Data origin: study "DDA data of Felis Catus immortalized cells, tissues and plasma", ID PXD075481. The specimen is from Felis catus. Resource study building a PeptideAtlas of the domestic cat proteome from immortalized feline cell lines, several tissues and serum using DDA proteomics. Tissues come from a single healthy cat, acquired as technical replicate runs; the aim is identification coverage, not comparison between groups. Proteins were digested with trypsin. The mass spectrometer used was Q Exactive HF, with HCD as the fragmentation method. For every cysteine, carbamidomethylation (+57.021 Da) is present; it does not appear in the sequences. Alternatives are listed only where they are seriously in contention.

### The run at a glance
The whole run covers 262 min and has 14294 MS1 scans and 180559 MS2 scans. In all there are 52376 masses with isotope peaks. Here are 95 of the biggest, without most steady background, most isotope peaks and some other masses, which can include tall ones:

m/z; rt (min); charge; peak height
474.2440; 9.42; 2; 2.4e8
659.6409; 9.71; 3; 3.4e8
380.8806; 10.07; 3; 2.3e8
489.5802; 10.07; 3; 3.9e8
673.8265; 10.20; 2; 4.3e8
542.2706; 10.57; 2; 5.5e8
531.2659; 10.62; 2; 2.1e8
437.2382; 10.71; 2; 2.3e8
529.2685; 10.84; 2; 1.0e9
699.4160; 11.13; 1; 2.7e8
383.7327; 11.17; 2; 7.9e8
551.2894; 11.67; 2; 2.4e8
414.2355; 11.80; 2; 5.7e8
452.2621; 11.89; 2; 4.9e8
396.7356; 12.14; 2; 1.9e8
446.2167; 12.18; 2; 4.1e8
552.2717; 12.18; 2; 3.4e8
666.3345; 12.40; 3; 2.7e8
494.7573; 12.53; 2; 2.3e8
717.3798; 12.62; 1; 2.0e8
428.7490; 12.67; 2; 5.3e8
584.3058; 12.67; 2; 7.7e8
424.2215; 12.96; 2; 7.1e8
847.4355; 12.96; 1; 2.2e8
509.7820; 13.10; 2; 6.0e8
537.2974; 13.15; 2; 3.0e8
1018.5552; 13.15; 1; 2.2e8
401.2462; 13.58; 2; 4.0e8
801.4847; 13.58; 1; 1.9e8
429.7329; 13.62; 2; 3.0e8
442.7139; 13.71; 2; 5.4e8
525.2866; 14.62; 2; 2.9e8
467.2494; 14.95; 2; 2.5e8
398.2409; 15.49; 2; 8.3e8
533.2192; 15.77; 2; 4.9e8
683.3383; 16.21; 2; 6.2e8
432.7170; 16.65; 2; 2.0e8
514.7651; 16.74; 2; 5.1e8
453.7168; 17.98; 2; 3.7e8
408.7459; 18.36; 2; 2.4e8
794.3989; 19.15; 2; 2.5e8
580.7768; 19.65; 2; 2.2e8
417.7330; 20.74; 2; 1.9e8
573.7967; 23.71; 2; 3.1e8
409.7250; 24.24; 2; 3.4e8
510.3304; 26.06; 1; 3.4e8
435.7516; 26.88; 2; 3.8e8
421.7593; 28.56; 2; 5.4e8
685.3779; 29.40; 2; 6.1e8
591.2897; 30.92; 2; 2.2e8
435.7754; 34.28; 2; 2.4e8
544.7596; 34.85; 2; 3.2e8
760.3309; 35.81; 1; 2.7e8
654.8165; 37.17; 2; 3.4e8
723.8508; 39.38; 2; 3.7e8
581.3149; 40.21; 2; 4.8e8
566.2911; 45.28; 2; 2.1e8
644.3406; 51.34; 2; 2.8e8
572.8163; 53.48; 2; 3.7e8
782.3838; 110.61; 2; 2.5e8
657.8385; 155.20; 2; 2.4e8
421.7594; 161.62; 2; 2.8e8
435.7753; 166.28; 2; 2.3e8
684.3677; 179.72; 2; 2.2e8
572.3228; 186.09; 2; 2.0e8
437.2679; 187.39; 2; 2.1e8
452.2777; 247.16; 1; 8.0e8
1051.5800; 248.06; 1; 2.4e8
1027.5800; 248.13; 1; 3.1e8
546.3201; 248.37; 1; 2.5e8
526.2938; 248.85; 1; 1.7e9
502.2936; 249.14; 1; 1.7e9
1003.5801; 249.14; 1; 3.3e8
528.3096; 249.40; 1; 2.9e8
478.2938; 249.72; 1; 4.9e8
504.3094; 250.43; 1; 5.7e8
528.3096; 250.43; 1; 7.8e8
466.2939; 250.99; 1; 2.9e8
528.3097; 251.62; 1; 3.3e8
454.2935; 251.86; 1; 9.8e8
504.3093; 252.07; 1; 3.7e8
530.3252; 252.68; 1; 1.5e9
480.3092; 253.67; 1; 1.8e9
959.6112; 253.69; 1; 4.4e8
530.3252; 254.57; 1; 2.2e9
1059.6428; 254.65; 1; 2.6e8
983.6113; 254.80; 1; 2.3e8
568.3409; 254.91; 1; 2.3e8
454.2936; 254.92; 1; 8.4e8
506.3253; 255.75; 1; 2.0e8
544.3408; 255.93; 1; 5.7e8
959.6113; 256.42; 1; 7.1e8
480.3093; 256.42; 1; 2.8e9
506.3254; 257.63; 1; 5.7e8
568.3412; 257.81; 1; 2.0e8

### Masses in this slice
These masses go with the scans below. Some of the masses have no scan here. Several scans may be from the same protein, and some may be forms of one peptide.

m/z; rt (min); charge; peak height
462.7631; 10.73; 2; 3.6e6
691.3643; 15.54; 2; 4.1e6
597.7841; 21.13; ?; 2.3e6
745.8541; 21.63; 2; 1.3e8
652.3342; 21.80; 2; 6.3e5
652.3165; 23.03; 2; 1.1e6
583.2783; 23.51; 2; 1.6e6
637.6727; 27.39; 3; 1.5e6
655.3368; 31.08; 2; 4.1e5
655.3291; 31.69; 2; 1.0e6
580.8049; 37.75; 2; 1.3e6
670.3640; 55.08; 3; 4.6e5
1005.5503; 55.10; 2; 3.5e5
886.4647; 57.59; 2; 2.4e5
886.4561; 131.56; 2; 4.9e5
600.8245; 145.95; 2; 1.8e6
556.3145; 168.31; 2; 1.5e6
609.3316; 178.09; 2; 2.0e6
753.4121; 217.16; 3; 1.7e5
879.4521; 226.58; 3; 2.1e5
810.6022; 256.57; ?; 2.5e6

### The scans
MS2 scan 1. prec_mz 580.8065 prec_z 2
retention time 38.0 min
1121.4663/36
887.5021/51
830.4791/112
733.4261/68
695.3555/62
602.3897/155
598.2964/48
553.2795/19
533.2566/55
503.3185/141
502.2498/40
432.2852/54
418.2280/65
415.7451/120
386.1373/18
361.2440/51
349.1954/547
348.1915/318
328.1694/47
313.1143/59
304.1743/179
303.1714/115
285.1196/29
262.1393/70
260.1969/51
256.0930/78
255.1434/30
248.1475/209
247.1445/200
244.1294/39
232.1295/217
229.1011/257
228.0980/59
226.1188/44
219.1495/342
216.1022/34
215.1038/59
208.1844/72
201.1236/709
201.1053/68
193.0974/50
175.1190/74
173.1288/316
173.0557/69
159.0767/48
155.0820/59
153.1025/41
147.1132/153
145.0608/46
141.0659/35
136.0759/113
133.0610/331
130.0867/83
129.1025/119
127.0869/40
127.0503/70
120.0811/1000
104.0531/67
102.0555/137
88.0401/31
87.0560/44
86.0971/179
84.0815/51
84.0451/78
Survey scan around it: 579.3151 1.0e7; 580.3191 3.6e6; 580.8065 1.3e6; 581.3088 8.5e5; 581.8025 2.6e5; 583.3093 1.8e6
Ion assignments: 84.08 -> imm. K-NH3, 86.10 -> imm. L/I, 88.04 -> imm. D, 104.05 -> imm. M, 129.10 -> y1-H2O, 130.09 -> y1-NH3, 145.06 -> a2, 147.11 -> y1, 173.06 -> b2, 256.09 -> b3-H2O, 260.20 -> y2, 313.11 -> b4-H2O, 361.24 -> y3, 415.75 -> y8^2, 432.29 -> y4, 503.32 -> y5, 602.39 -> y6, 733.43 -> y7, 830.48 -> y8, 887.50 -> y9
Putative IDs:
#1 GDTGPMVAATLK (0.99)
Protein: Ryanodine receptor 2 (RYR2, A0ABI7YC45)

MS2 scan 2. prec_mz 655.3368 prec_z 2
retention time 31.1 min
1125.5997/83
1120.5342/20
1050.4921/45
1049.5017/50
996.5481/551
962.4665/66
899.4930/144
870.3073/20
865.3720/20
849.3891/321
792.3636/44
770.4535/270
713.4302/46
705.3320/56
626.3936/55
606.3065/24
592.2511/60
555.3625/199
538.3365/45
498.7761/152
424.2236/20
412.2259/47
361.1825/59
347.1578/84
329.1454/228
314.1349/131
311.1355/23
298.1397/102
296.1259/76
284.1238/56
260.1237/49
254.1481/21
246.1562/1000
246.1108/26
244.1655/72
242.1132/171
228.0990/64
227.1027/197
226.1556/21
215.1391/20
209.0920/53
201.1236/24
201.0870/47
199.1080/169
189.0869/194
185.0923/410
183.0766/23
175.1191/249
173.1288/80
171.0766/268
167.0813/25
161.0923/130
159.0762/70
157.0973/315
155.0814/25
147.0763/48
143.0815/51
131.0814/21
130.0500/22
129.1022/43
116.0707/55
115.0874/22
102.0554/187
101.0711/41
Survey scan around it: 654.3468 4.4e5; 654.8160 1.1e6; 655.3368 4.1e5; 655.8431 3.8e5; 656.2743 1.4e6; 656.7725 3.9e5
Ion assignments: 102.06 -> imm. E, 157.10 -> a2, 167.08 -> b2-H2O, 175.12 -> y1, 185.09 -> b2, 284.12 -> internal PEG, 296.13 -> b3-H2O, 314.13 -> b3, 498.78 -> y10^2, 538.34 -> y5-NH3, 555.36 -> y5, 626.39 -> y6, 713.43 -> y7, 770.45 -> y8, 899.49 -> y9, 996.55 -> y10, 1125.60 -> y11
Putative IDs:
#1 SPEPEGSAPALVR (0.99)
Protein: FHA domain-containing protein (CEP170B, A0ABI7XLB6)
Apparently also in the isolation window: TSASIGSLCADAR/2 at m/z 654.81, with 189.09 -> b2, 246.16 -> y2, 260.12 -> b3, 347.16 -> b4, 361.18 -> y3, 592.25 -> y5, 705.33 -> y6, 792.36 -> y7, 849.39 -> y8, 1049.50 -> y10

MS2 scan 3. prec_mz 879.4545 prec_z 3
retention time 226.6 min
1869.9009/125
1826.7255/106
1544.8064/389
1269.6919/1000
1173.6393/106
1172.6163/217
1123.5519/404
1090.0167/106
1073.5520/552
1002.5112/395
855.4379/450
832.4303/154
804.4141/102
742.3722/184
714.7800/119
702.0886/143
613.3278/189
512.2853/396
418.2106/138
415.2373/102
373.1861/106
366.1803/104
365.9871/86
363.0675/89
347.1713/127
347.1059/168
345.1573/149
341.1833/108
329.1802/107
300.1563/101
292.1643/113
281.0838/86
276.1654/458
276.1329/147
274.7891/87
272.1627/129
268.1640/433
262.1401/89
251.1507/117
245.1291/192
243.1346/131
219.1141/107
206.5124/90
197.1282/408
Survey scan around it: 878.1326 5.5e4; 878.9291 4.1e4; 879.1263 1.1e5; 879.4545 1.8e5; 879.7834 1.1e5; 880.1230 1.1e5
Ion assignments: 197.13 -> internal PV, 219.11 -> internal AF, 243.13 -> internal LE, 245.13 -> internal FP, 251.15 -> internal HL, 262.14 -> y2, 268.16 -> internal PVA, 272.16 -> b3, 276.13 -> internal FAG, 300.16 -> internal LGE, 329.18 -> b4, 345.16 -> internal CLA, 347.17 -> internal AFAG, 373.19 -> internal GAFP, 512.29 -> y4, 613.33 -> y5, 742.37 -> y6, 1002.51 -> y8, 1073.55 -> y9, 1172.62 -> y10, 1269.69 -> y11, 1544.81 -> y14
Putative IDs:
#1 SALGECLAAFAGAFPVAFLETHLDK at M+1 (0.90)
Protein: Ryanodine receptor 2 (RYR2, A0ABI7YC45)

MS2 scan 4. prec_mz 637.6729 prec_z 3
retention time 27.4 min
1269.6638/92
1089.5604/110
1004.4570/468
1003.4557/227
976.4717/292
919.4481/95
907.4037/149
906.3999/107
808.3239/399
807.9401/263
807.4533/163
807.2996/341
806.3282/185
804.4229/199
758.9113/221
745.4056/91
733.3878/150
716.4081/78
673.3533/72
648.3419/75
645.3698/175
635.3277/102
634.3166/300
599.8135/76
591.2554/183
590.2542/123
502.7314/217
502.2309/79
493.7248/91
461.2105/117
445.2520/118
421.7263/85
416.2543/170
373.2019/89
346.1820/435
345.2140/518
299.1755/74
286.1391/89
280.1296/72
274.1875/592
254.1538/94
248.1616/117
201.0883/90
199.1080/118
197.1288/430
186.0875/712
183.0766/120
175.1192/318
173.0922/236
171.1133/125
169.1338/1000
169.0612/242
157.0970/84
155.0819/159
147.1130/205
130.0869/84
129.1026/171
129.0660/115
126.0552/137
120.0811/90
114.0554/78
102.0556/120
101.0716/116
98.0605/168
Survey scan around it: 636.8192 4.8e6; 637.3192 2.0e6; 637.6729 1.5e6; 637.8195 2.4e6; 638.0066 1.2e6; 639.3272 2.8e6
Ion assignments: 101.07 -> imm. Q, 102.06 -> a1, 129.10 -> y1-H2O, 130.09 -> y1-NH3, 147.11 -> y1, 173.09 -> a2, 183.08 -> b2-H2O, 201.09 -> b2, 248.16 -> y2, 280.13 -> b3-H2O, 345.21 -> y3, 373.20 -> b7^2, 416.25 -> y4, 421.73 -> b8^2, 648.34 -> b6, 673.35 -> y6, 745.41 -> b7, 758.91 -> y14^2
Putative IDs:
#1 EAPPPRPPEAPVQEAPTK (0.99)
Protein: FHA domain-containing protein (CEP170B, A0ABI7XLB6)

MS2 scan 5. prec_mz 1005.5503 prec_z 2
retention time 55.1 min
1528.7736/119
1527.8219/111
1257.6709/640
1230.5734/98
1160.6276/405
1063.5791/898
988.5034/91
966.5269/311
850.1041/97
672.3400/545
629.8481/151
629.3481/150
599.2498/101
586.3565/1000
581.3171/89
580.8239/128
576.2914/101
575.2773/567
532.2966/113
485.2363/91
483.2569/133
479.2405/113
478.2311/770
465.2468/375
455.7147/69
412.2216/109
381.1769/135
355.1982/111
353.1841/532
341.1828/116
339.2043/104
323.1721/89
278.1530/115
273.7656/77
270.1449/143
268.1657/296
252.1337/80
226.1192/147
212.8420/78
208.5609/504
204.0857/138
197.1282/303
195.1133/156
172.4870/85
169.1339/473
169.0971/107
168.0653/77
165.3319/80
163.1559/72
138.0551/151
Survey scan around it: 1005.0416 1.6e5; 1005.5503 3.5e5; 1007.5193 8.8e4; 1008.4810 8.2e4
Ion assignments: 252.13 -> internal PAT-H2O, 268.17 -> internal PVA, 270.14 -> internal PAT, 339.20 -> internal PQL, 341.18 -> internal APAT, 355.20 -> internal ASPV, 381.18 -> internal PPAD, 412.22 -> b5, 465.25 -> b6-H2O, 478.23 -> internal PPPAD, 483.26 -> b6, 532.30 -> y10^2, 580.82 -> y11^2, 586.36 -> y5, 629.35 -> y12^2, 629.85 -> y12^2 M+1, 966.53 -> y9, 1063.58 -> y10, 1160.63 -> y11, 1257.67 -> y12
Putative IDs:
#1 GASPVAPATPPPPPADPQLTK at M+1 (0.90)
Protein: FHA domain-containing protein (CEP170B, A0ABI7XLB6)

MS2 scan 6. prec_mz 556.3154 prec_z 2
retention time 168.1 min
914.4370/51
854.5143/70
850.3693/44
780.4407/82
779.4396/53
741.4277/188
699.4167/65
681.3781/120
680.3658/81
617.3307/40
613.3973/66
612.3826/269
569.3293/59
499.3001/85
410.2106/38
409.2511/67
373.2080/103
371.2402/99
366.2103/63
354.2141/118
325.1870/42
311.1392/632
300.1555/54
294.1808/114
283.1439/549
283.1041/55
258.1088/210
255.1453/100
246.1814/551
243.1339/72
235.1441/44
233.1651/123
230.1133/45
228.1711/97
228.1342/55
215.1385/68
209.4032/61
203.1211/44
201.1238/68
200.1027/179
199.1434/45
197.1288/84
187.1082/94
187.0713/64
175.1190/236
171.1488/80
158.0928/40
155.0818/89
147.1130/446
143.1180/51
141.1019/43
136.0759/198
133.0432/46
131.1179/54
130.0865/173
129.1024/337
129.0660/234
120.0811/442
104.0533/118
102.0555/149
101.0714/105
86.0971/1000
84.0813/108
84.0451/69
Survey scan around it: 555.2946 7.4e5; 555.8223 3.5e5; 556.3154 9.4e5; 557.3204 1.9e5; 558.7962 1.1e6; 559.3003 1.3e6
Ion assignments: 84.05 -> imm. E-H2O, 86.10 -> imm. L/I, 101.07 -> a2, 102.06 -> imm. E, 129.07 -> b2, 158.09 -> y1-NH3, 175.12 -> y1, 230.11 -> a3, 258.11 -> b3, 300.16 -> internal GEL, 354.21 -> y3-NH3, 371.24 -> y3, 612.38 -> y6, 741.43 -> y7, 854.51 -> y8
Putative IDs:
#1 AGELEGALPVR (0.99)
Protein: FHA domain-containing protein (CEP170B, A0ABI7XLB6)

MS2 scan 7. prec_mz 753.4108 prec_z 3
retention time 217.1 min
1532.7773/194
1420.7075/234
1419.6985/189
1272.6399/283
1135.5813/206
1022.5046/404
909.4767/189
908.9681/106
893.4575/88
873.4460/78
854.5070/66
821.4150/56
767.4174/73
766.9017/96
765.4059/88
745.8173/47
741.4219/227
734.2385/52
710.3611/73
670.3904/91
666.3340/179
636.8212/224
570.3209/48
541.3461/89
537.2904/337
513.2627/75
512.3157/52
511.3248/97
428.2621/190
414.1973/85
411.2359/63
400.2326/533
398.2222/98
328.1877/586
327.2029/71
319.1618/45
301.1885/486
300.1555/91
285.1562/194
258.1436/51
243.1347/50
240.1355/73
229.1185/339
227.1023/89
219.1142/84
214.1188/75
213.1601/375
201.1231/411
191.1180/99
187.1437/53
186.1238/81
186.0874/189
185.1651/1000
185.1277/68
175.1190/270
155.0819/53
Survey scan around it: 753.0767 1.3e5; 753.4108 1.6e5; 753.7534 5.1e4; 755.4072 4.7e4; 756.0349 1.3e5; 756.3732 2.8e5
Ion assignments: 175.12 -> y1, 185.13 -> internal IA, 185.17 -> a2, 186.09 -> internal AN, 186.12 -> internal NV-CO, 201.12 -> internal LD-CO, 213.16 -> b2, 214.12 -> internal NV, 229.12 -> internal LD, 243.13 -> internal LE, 285.16 -> internal ANV, 300.16 -> internal DIA, 327.20 -> internal NVL, 328.19 -> b3, 400.23 -> y3, 414.20 -> internal DIAN, 512.32 -> b5, 537.29 -> y4, 636.82 -> y10^2, 666.33 -> y5, 710.36 -> y11^2, 765.41 -> y6, 766.90 -> y12^2, 873.45 -> y14^2, 893.46 -> y7, 908.97 -> y15^2, 909.48 -> y15^2 M+1, 1022.50 -> y8, 1135.58 -> y9, 1272.64 -> y10, 1419.70 -> y11, 1420.71 -> y11 M+1, 1532.78 -> y12
Putative IDs:
#1 VLDIANVLFHLEQVEHPQR at M+1 (0.95)
Protein: Ryanodine receptor 2 (RYR2, A0ABI7YC45)

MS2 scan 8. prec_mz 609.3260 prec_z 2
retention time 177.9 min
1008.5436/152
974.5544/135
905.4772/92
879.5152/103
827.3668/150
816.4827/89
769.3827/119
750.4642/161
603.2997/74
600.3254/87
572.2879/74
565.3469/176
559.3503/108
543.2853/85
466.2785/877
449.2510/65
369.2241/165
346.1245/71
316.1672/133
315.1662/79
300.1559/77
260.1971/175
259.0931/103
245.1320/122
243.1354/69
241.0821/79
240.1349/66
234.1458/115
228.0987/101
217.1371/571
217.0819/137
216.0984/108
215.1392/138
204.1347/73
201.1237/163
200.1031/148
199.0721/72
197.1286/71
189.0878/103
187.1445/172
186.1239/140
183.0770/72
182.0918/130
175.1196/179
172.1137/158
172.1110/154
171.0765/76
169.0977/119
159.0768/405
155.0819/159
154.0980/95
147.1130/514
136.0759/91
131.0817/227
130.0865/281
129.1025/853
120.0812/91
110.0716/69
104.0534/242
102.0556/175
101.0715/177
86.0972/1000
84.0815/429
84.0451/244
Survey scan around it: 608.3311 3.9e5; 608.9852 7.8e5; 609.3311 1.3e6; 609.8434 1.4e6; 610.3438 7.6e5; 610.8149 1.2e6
Ion assignments: 84.05 -> imm. E-H2O, 84.08 -> imm. K-NH3, 86.10 -> imm. L/I, 101.07 -> a1, 102.06 -> imm. E, 104.05 -> imm. M, 129.10 -> y1-H2O, 130.09 -> y1-NH3, 147.11 -> y1, 172.11 -> a2, 182.09 -> b2-H2O, 183.08 -> b2-NH3, 200.10 -> b2, 260.20 -> y2, 300.16 -> internal GEI, 559.35 -> y5, 600.33 -> prec-H2O^2, 827.37 -> b8-H2O, 905.48 -> y8
Putative IDs:
#1 QALTNMGEILK (0.99)
Protein: 2-iminobutanoate/2-iminopropanoate deaminase (A0ABI7YKF6)

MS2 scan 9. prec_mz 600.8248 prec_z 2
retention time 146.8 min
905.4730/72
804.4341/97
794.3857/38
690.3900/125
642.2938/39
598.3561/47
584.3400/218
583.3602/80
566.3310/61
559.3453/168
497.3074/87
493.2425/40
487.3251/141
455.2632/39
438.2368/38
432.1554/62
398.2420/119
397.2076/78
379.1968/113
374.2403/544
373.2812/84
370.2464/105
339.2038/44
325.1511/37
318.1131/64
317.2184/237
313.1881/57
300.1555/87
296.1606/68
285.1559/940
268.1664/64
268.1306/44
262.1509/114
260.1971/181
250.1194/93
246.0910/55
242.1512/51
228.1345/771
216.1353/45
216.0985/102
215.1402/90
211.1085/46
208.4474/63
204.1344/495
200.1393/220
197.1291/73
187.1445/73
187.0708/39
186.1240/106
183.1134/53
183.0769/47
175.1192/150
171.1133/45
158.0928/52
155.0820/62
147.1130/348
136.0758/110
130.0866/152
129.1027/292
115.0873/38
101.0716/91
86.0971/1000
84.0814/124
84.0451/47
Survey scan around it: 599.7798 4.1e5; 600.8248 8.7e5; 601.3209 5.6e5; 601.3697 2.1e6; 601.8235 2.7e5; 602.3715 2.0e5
Against scan 8, the neutral mass is about 17.00 Da lighter. Recurring here: that scan's y1, y2, y5 and y8.
Ion assignments: 84.05 -> a1, 84.08 -> imm. K-NH3, 86.10 -> imm. L/I, 101.07 -> imm. Q, 129.10 -> y1-H2O, 130.09 -> y1-NH3, 147.11 -> y1, 155.08 -> a2, 183.08 -> b2, 260.20 -> y2, 268.17 -> a3, 296.16 -> b3, 300.16 -> internal GEI, 318.11 -> internal MGE, 373.28 -> y3, 379.20 -> b4-H2O, 397.21 -> b4, 432.16 -> internal NMGE, 493.24 -> b5-H2O, 559.35 -> y5, 642.29 -> b6, 690.39 -> y6, 804.43 -> y7, 905.47 -> y8
Putative IDs:
#1 [Gln->pyro-Glu]-QALTNMGEILK (0.99)
Protein: 2-iminobutanoate/2-iminopropanoate deaminase (A0ABI7YKF6)

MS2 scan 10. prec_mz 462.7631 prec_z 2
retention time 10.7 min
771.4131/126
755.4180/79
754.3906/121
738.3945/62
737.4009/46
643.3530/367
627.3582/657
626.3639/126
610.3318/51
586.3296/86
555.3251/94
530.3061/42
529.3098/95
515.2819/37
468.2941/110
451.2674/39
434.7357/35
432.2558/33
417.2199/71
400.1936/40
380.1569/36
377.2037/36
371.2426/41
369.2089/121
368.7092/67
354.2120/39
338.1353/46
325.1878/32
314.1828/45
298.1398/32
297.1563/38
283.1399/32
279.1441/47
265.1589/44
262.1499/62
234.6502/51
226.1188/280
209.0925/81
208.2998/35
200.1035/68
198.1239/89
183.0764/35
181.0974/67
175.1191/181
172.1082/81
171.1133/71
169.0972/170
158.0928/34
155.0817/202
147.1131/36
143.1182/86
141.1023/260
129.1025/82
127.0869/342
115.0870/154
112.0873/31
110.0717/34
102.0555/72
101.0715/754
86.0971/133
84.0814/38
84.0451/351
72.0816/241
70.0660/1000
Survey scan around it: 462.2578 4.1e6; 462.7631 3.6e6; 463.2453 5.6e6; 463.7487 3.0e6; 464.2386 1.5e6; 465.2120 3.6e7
Ion assignments: 70.07 -> imm. P, 72.08 -> imm. V, 84.05 -> imm. Q-NH3, 101.07 -> imm. Q, 112.09 -> imm. R-NH3, 143.12 -> a2, 158.09 -> y1-NH3, 171.11 -> b2, 175.12 -> y1, 234.65 -> y4^2, 354.21 -> y3-NH3, 368.71 -> y7-H2O^2, 371.24 -> y3, 451.27 -> y4-NH3, 468.29 -> y4, 555.33 -> y5, 626.36 -> y6, 737.40 -> y7-NH3
Putative IDs:
#1 VAQASPPVR (0.90)
#2 APQPLNQR at M+1 (0.05)
Protein: FHA domain-containing protein (CEP170B, A0ABI7XLB6)
Apparently also in the isolation window: GPQGGPGLSR/2 at m/z 463.25, with 155.08 -> b2, 262.15 -> y2, 283.14 -> b3, 432.26 -> y4, 529.31 -> y5, 586.33 -> y6, 643.35 -> y7, 771.41 -> y8

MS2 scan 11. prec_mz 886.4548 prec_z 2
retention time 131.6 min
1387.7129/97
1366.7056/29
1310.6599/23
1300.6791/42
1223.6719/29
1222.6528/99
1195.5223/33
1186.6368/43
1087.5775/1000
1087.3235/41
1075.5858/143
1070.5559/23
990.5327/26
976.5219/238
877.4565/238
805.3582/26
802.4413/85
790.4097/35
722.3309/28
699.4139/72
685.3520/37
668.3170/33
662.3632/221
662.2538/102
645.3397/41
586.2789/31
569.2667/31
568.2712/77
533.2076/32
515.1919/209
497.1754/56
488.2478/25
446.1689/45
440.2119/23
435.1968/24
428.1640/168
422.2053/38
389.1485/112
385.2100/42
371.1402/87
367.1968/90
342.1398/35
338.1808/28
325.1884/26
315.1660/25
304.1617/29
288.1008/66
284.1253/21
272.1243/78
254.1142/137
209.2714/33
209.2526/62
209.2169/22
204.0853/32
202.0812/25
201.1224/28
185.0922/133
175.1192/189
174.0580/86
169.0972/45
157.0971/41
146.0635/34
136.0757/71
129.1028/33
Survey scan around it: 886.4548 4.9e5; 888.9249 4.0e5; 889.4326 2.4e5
Ion assignments: 157.10 -> a2, 169.10 -> internal PA, 175.12 -> y1, 185.09 -> b2, 201.12 -> internal SL, 202.08 -> internal SN, 254.11 -> b3-H2O, 272.12 -> b3, 315.17 -> internal LSN, 367.20 -> b4-H2O, 385.21 -> b4, 568.27 -> b6-H2O, 569.27 -> b6-NH3, 586.28 -> b6, 668.32 -> b7-NH3, 685.35 -> b7, 802.44 -> y8, 877.46 -> prec-H2O^2, 990.53 -> y10, 1070.56 -> y11-NH3, 1087.58 -> y11, 1186.64 -> y12, 1300.68 -> y13, 1387.71 -> y14
Putative IDs:
#1 SPSLSNVPSTPASTISAR (0.99)
Protein: FHA domain-containing protein (CEP170B, A0ABI7XLB6)

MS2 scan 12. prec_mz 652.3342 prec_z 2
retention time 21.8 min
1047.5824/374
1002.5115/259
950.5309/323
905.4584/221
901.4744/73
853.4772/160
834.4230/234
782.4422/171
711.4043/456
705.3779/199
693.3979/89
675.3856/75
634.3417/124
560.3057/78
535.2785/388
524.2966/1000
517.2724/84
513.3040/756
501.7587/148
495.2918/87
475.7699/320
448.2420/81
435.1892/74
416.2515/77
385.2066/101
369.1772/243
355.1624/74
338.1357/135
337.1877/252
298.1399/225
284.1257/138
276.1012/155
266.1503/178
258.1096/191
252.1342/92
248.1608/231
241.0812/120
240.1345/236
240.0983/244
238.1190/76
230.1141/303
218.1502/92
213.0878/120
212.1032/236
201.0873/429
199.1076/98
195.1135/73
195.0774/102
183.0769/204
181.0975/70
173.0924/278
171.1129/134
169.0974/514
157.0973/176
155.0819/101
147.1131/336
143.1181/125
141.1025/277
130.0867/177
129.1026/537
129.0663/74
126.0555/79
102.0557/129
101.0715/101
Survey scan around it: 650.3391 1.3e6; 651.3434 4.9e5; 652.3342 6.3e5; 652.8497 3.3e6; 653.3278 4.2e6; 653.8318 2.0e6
Ion assignments: 102.06 -> a1, 129.10 -> y1-H2O, 130.09 -> y1-NH3, 147.11 -> y1, 173.09 -> a2, 183.08 -> b2-H2O, 201.09 -> b2, 248.16 -> y2, 284.13 -> b3-H2O, 298.14 -> internal PAE, 369.18 -> internal PAEA, 448.24 -> y4, 501.76 -> y10^2, 535.28 -> y5, 634.34 -> y6, 705.38 -> y7, 834.42 -> y8, 905.46 -> y9, 1002.51 -> y10
Putative IDs:
#1 EATPAEAVSAETK (0.90)
Protein: FHA domain-containing protein (CEP170B, A0ABI7XLB6)
Apparently also in the isolation window: QEPPAAPTPPTAK/2 at m/z 652.84, with 218.15 -> y2, 258.11 -> b2, 355.16 -> b3, 416.25 -> y4, 513.30 -> y5, 711.40 -> y7, 782.44 -> y8, 853.48 -> y9, 950.53 -> y10, 1047.58 -> y11

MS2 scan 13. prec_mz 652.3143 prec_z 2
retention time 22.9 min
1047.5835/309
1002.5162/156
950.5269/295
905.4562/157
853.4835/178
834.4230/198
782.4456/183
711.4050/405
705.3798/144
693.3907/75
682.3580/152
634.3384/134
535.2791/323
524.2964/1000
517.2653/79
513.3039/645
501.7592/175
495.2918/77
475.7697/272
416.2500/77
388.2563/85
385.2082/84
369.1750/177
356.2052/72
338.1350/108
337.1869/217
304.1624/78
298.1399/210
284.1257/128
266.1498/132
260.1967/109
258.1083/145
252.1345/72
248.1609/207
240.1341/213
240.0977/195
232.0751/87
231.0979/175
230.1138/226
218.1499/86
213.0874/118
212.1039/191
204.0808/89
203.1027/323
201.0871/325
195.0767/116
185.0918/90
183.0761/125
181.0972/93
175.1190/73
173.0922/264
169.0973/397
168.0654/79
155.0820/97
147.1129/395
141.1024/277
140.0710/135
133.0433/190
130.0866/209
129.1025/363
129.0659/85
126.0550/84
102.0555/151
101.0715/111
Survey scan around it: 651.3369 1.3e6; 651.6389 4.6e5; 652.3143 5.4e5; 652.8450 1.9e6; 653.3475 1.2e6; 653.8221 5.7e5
Same precursor as scan 12. The peaks in common include that scan's y2, y5, y6, y7, y8, y9, y10 and y10^2.
Ion assignments: 102.06 -> a1, 129.10 -> y1-H2O, 130.09 -> y1-NH3, 147.11 -> y1, 173.09 -> a2, 183.08 -> b2-H2O, 201.09 -> b2, 248.16 -> y2, 284.13 -> b3-H2O, 298.14 -> internal PAE, 369.18 -> internal PAEA, 501.76 -> y10^2, 517.27 -> y5-H2O, 535.28 -> y5, 634.34 -> y6, 705.38 -> y7, 834.42 -> y8, 905.46 -> y9, 1002.52 -> y10
Putative IDs:
#1 EATPAEAVSAETK (0.90)
Protein: FHA domain-containing protein (CEP170B, A0ABI7XLB6)
Apparently also in the isolation window: QEPPAAPTPPTAK/2 at m/z 652.85, with 218.15 -> y2, 258.11 -> b2, 416.25 -> y4, 513.30 -> y5, 711.41 -> y7, 782.45 -> y8, 853.48 -> y9, 950.53 -> y10, 1047.58 -> y11

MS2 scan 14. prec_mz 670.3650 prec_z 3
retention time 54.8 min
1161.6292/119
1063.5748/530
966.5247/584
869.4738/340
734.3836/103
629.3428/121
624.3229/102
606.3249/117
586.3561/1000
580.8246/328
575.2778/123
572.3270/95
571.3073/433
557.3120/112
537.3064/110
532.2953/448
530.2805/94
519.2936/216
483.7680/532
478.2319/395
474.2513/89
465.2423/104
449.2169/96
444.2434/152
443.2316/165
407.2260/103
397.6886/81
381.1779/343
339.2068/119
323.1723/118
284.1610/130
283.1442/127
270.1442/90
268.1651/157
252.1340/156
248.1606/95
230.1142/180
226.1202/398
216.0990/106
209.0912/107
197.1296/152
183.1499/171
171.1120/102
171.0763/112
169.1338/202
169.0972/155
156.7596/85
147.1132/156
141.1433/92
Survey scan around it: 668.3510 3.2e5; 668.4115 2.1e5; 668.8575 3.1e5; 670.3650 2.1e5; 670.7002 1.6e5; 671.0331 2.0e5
Ion assignments: 147.11 -> y1, 169.10 -> internal AP, 169.13 -> internal PV-CO, 171.11 -> internal VA, 197.13 -> internal PV, 216.10 -> b3, 226.12 -> internal PQ, 248.16 -> y2, 252.13 -> internal PAT-H2O, 268.17 -> internal PVA, 270.14 -> internal PAT, 284.16 -> internal SPV, 381.18 -> internal PPAD, 465.24 -> b6-H2O, 478.23 -> internal PPPAD, 483.77 -> y9^2, 532.30 -> y10^2, 537.31 -> internal PVAPAT, 557.31 -> internal PPPPPA, 580.82 -> y11^2, 586.36 -> y5, 629.34 -> y12^2, 734.38 -> b9-H2O, 869.47 -> y8, 966.52 -> y9, 1063.57 -> y10
Putative IDs:
#1 GASPVAPATPPPPPADPQLTK (0.90)
Protein: FHA domain-containing protein (CEP170B, A0ABI7XLB6)

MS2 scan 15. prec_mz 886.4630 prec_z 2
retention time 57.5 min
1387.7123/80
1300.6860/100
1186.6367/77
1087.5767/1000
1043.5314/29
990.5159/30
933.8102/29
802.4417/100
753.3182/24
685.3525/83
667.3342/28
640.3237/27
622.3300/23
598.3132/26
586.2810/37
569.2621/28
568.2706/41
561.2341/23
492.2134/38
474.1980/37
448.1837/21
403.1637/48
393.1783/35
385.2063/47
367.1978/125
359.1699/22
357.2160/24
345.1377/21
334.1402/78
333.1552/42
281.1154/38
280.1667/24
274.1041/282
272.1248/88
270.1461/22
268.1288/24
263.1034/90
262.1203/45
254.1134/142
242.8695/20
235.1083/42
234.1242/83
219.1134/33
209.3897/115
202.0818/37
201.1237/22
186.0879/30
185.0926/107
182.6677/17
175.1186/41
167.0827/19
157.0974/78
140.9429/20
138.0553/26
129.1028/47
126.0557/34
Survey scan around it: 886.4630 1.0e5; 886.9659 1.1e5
The same precursor as scan 11, but 74 min earlier. Shared peaks include scan 11's b7, y1, y8, y10, y11, y12, y13 and y14.
Ion assignments: 157.10 -> a2, 167.08 -> b2-H2O, 175.12 -> y1, 185.09 -> b2, 201.12 -> internal SL, 202.08 -> internal SN, 254.11 -> b3-H2O, 270.15 -> internal TPA, 272.12 -> b3, 357.22 -> a4, 367.20 -> b4-H2O, 385.21 -> b4, 568.27 -> b6-H2O, 569.26 -> b6-NH3, 586.28 -> b6, 667.33 -> b7-H2O, 685.35 -> b7, 802.44 -> y8, 990.52 -> y10, 1087.58 -> y11, 1186.64 -> y12, 1300.69 -> y13, 1387.71 -> y14
Putative IDs:
#1 SPSLSNVPSTPASTISAR (0.99)
Protein: FHA domain-containing protein (CEP170B, A0ABI7XLB6)

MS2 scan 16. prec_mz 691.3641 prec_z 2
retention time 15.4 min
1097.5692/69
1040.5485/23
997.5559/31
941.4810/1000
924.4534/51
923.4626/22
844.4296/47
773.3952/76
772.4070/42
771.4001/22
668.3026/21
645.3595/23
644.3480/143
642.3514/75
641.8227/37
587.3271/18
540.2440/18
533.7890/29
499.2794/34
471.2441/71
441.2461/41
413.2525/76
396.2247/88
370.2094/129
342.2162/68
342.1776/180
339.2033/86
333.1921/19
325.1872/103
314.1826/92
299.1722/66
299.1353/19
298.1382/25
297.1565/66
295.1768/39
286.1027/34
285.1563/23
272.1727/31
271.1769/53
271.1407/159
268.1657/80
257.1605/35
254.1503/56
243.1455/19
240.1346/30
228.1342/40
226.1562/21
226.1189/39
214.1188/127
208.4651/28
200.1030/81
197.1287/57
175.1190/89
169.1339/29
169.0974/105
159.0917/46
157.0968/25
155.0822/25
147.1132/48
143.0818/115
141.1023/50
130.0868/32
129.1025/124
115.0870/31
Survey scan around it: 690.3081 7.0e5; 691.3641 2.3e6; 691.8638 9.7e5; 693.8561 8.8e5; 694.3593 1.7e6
Ion assignments: 115.09 -> a2, 129.10 -> internal GV-CO, 141.10 -> internal PA-CO, 143.08 -> b2, 157.10 -> internal GV, 169.10 -> internal PA, 169.13 -> internal VP-CO, 175.12 -> y1, 197.13 -> internal VP, 200.10 -> internal AQ, 214.12 -> b3, 228.13 -> internal QV, 254.15 -> internal GVP, 257.16 -> y2-NH3, 268.17 -> internal VPA, 271.14 -> internal AAAG, 285.16 -> b4, 298.14 -> internal PAE, 299.17 -> internal AQV, 314.18 -> a5, 325.19 -> internal AGVP, 342.18 -> b5, 413.25 -> a6, 441.25 -> b6, 471.24 -> y10^2, 587.33 -> y6, 644.35 -> y7, 773.40 -> y8, 844.43 -> y9, 923.46 -> y10-H2O, 924.45 -> y10-NH3, 941.48 -> y10, 1040.55 -> y11, 1097.57 -> y12
Putative IDs:
#1 AAAAGVPAEGGGAQVR (0.99)
Protein: FHA domain-containing protein (CEP170B, A0ABI7XLB6)

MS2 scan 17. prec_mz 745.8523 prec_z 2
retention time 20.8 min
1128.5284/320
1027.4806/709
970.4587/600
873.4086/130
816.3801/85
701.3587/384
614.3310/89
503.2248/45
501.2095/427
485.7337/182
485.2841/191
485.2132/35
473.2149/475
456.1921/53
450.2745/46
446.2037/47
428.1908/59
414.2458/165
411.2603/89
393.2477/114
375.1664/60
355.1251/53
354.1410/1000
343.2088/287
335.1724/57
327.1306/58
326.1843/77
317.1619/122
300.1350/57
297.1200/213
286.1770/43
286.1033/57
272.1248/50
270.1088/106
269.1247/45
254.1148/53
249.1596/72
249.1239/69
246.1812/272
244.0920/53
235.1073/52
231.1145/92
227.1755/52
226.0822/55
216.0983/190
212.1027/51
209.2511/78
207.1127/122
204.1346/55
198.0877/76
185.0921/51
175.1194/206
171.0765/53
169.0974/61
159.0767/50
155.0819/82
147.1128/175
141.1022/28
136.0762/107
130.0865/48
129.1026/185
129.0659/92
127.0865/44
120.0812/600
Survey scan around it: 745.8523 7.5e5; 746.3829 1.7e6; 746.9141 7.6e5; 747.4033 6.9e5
Ion assignments: 120.08 -> imm. F, 127.09 -> internal GP-CO, 129.07 -> b2, 141.10 -> internal AP-CO, 155.08 -> internal GP, 159.08 -> internal TG, 169.10 -> internal AP, 175.12 -> y1, 198.09 -> b3-H2O, 207.11 -> internal SF-CO, 212.10 -> internal GPG, 216.10 -> b3, 231.11 -> internal FT-H2O, 235.11 -> internal SF, 249.12 -> internal FT, 254.11 -> internal EAA-H2O, 270.11 -> internal PGD, 272.12 -> internal EAA, 326.18 -> y3-NH3, 327.13 -> internal GPGD, 343.21 -> y3, 414.25 -> y4, 446.20 -> b5-H2O, 485.28 -> y5, 485.73 -> y10^2, 503.22 -> b6-H2O, 614.33 -> y6, 701.36 -> y7, 816.38 -> y8, 873.41 -> y9, 970.46 -> y10, 1027.48 -> y11, 1128.53 -> y12
Putative IDs:
#1 AGSFTGPGDSEAAPAR (0.99)
Protein: FHA domain-containing protein (CEP170B, A0ABI7XLB6)

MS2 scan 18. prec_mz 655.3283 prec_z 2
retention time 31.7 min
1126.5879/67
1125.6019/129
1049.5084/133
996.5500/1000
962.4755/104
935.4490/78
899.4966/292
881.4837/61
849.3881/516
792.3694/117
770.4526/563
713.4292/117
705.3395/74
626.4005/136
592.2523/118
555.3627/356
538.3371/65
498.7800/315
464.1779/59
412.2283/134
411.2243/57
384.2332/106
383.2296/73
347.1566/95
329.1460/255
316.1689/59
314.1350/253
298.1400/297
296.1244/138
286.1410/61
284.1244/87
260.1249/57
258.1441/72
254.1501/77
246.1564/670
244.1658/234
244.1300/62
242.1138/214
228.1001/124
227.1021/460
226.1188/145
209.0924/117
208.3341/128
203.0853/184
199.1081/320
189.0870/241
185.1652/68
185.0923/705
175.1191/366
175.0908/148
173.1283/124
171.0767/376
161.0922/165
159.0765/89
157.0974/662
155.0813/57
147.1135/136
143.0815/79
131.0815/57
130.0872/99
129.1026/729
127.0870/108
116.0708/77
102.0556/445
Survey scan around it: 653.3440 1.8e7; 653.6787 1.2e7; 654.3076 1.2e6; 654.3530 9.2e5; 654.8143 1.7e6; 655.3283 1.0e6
Same precursor as scan 2. Shared peaks include scan 2's y5, y6, y7, y8, y9, y10, y10^2 and y11.
Ion assignments: 102.06 -> imm. E, 157.10 -> a2, 175.12 -> y1, 185.09 -> b2, 284.12 -> internal PEG, 286.14 -> a3, 296.12 -> b3-H2O, 314.14 -> b3, 498.78 -> y10^2, 538.34 -> y5-NH3, 555.36 -> y5, 626.40 -> y6, 713.43 -> y7, 770.45 -> y8, 881.48 -> y9-H2O, 899.50 -> y9, 996.55 -> y10, 1125.60 -> y11
Putative IDs:
#1 SPEPEGSAPALVR (0.90)
Protein: FHA domain-containing protein (CEP170B, A0ABI7XLB6)
Apparently also in the isolation window: TSASIGSLCADAR/2 at m/z 654.82, with 189.09 -> b2, 246.16 -> y2, 260.12 -> b3, 347.16 -> b4, 592.25 -> y5, 705.34 -> y6, 792.37 -> y7, 849.39 -> y8, 962.48 -> y9, 1049.51 -> y10

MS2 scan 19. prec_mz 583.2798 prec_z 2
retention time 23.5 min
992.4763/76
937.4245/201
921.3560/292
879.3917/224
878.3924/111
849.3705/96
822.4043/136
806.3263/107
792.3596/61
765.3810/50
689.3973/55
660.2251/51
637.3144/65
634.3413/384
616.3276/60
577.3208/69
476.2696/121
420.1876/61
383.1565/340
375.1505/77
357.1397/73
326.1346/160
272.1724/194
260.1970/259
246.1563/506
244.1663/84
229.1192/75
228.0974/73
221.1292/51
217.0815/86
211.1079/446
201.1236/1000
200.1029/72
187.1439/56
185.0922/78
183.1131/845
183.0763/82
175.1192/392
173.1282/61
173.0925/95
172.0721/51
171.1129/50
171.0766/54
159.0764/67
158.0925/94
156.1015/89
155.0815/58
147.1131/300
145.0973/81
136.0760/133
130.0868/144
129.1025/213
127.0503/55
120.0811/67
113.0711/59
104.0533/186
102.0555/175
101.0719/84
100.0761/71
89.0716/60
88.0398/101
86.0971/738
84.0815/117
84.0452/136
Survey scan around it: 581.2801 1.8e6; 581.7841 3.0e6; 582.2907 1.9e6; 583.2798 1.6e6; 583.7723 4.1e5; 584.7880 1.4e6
Ion assignments: 84.05 -> imm. E-H2O, 84.08 -> imm. K-NH3, 86.10 -> imm. L/I, 88.04 -> imm. D, 102.06 -> a1, 104.05 -> imm. M, 129.10 -> y1-H2O, 130.09 -> y1-NH3, 147.11 -> y1, 159.08 -> internal GT, 201.12 -> a2, 211.11 -> b2-H2O, 217.08 -> internal SE, 229.12 -> b2, 260.20 -> y2, 326.13 -> b3-H2O, 375.15 -> internal GTSE, 383.16 -> b4-H2O, 476.27 -> y4, 577.32 -> y5, 616.33 -> y6-H2O, 634.34 -> y6, 765.38 -> y7, 822.40 -> y8, 937.42 -> y9
Putative IDs:
#1 EVDGMGTSEIK (0.99)
Protein: Ryanodine receptor 2 (RYR2, A0ABI7YC45)

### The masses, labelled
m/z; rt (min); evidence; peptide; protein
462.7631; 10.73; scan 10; VAQASPPVR; CEP170B
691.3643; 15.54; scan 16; AAAAGVPAEGGGAQVR; CEP170B
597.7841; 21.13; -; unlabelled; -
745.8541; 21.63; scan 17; AGSFTGPGDSEAAPAR; CEP170B
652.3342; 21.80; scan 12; EATPAEAVSAETK; CEP170B
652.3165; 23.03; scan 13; EATPAEAVSAETK; CEP170B
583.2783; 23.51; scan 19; EVDGMGTSEIK; RYR2
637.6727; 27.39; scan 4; EAPPPRPPEAPVQEAPTK; CEP170B
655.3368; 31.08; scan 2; SPEPEGSAPALVR; CEP170B
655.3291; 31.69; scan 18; SPEPEGSAPALVR; CEP170B
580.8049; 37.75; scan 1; GDTGPMVAATLK; RYR2
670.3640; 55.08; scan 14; GASPVAPATPPPPPADPQLTK; CEP170B
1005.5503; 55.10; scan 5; GASPVAPATPPPPPADPQLTK at M+1; CEP170B
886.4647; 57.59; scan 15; SPSLSNVPSTPASTISAR; CEP170B
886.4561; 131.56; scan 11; SPSLSNVPSTPASTISAR; CEP170B
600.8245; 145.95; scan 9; [Gln->pyro-Glu]-QALTNMGEILK; 2-iminobutanoate/2-iminopropanoate deaminase (A0ABI7YKF6)
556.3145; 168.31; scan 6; AGELEGALPVR; CEP170B
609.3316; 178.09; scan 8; QALTNMGEILK; 2-iminobutanoate/2-iminopropanoate deaminase (A0ABI7YKF6)
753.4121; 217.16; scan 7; VLDIANVLFHLEQVEHPQR at M+1; RYR2
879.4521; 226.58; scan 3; SALGECLAAFAGAFPVAFLETHLDK at M+1; RYR2
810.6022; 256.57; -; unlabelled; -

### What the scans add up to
- Scans 1, 3, 7 and 19: 4 peptides of Ryanodine receptor 2 (RYR2, A0ABI7YC45). These scans cover residues 218-228, 3026-3050, 3424-3442 and 3618-3629 of its 4836 residues.
- Scans 2, 4, 5, 6, 10, 11, 12, 13, 14, 15, 16, 17 and 18: 9 peptides of FHA domain-containing protein (CEP170B, A0ABI7XLB6). These scans cover residues 409-426, 477-489, 545-560, 711-731, 862-872, 1001-1009, 1029-1041, 1347-1362 and 1527-1544 of its 1750 residues.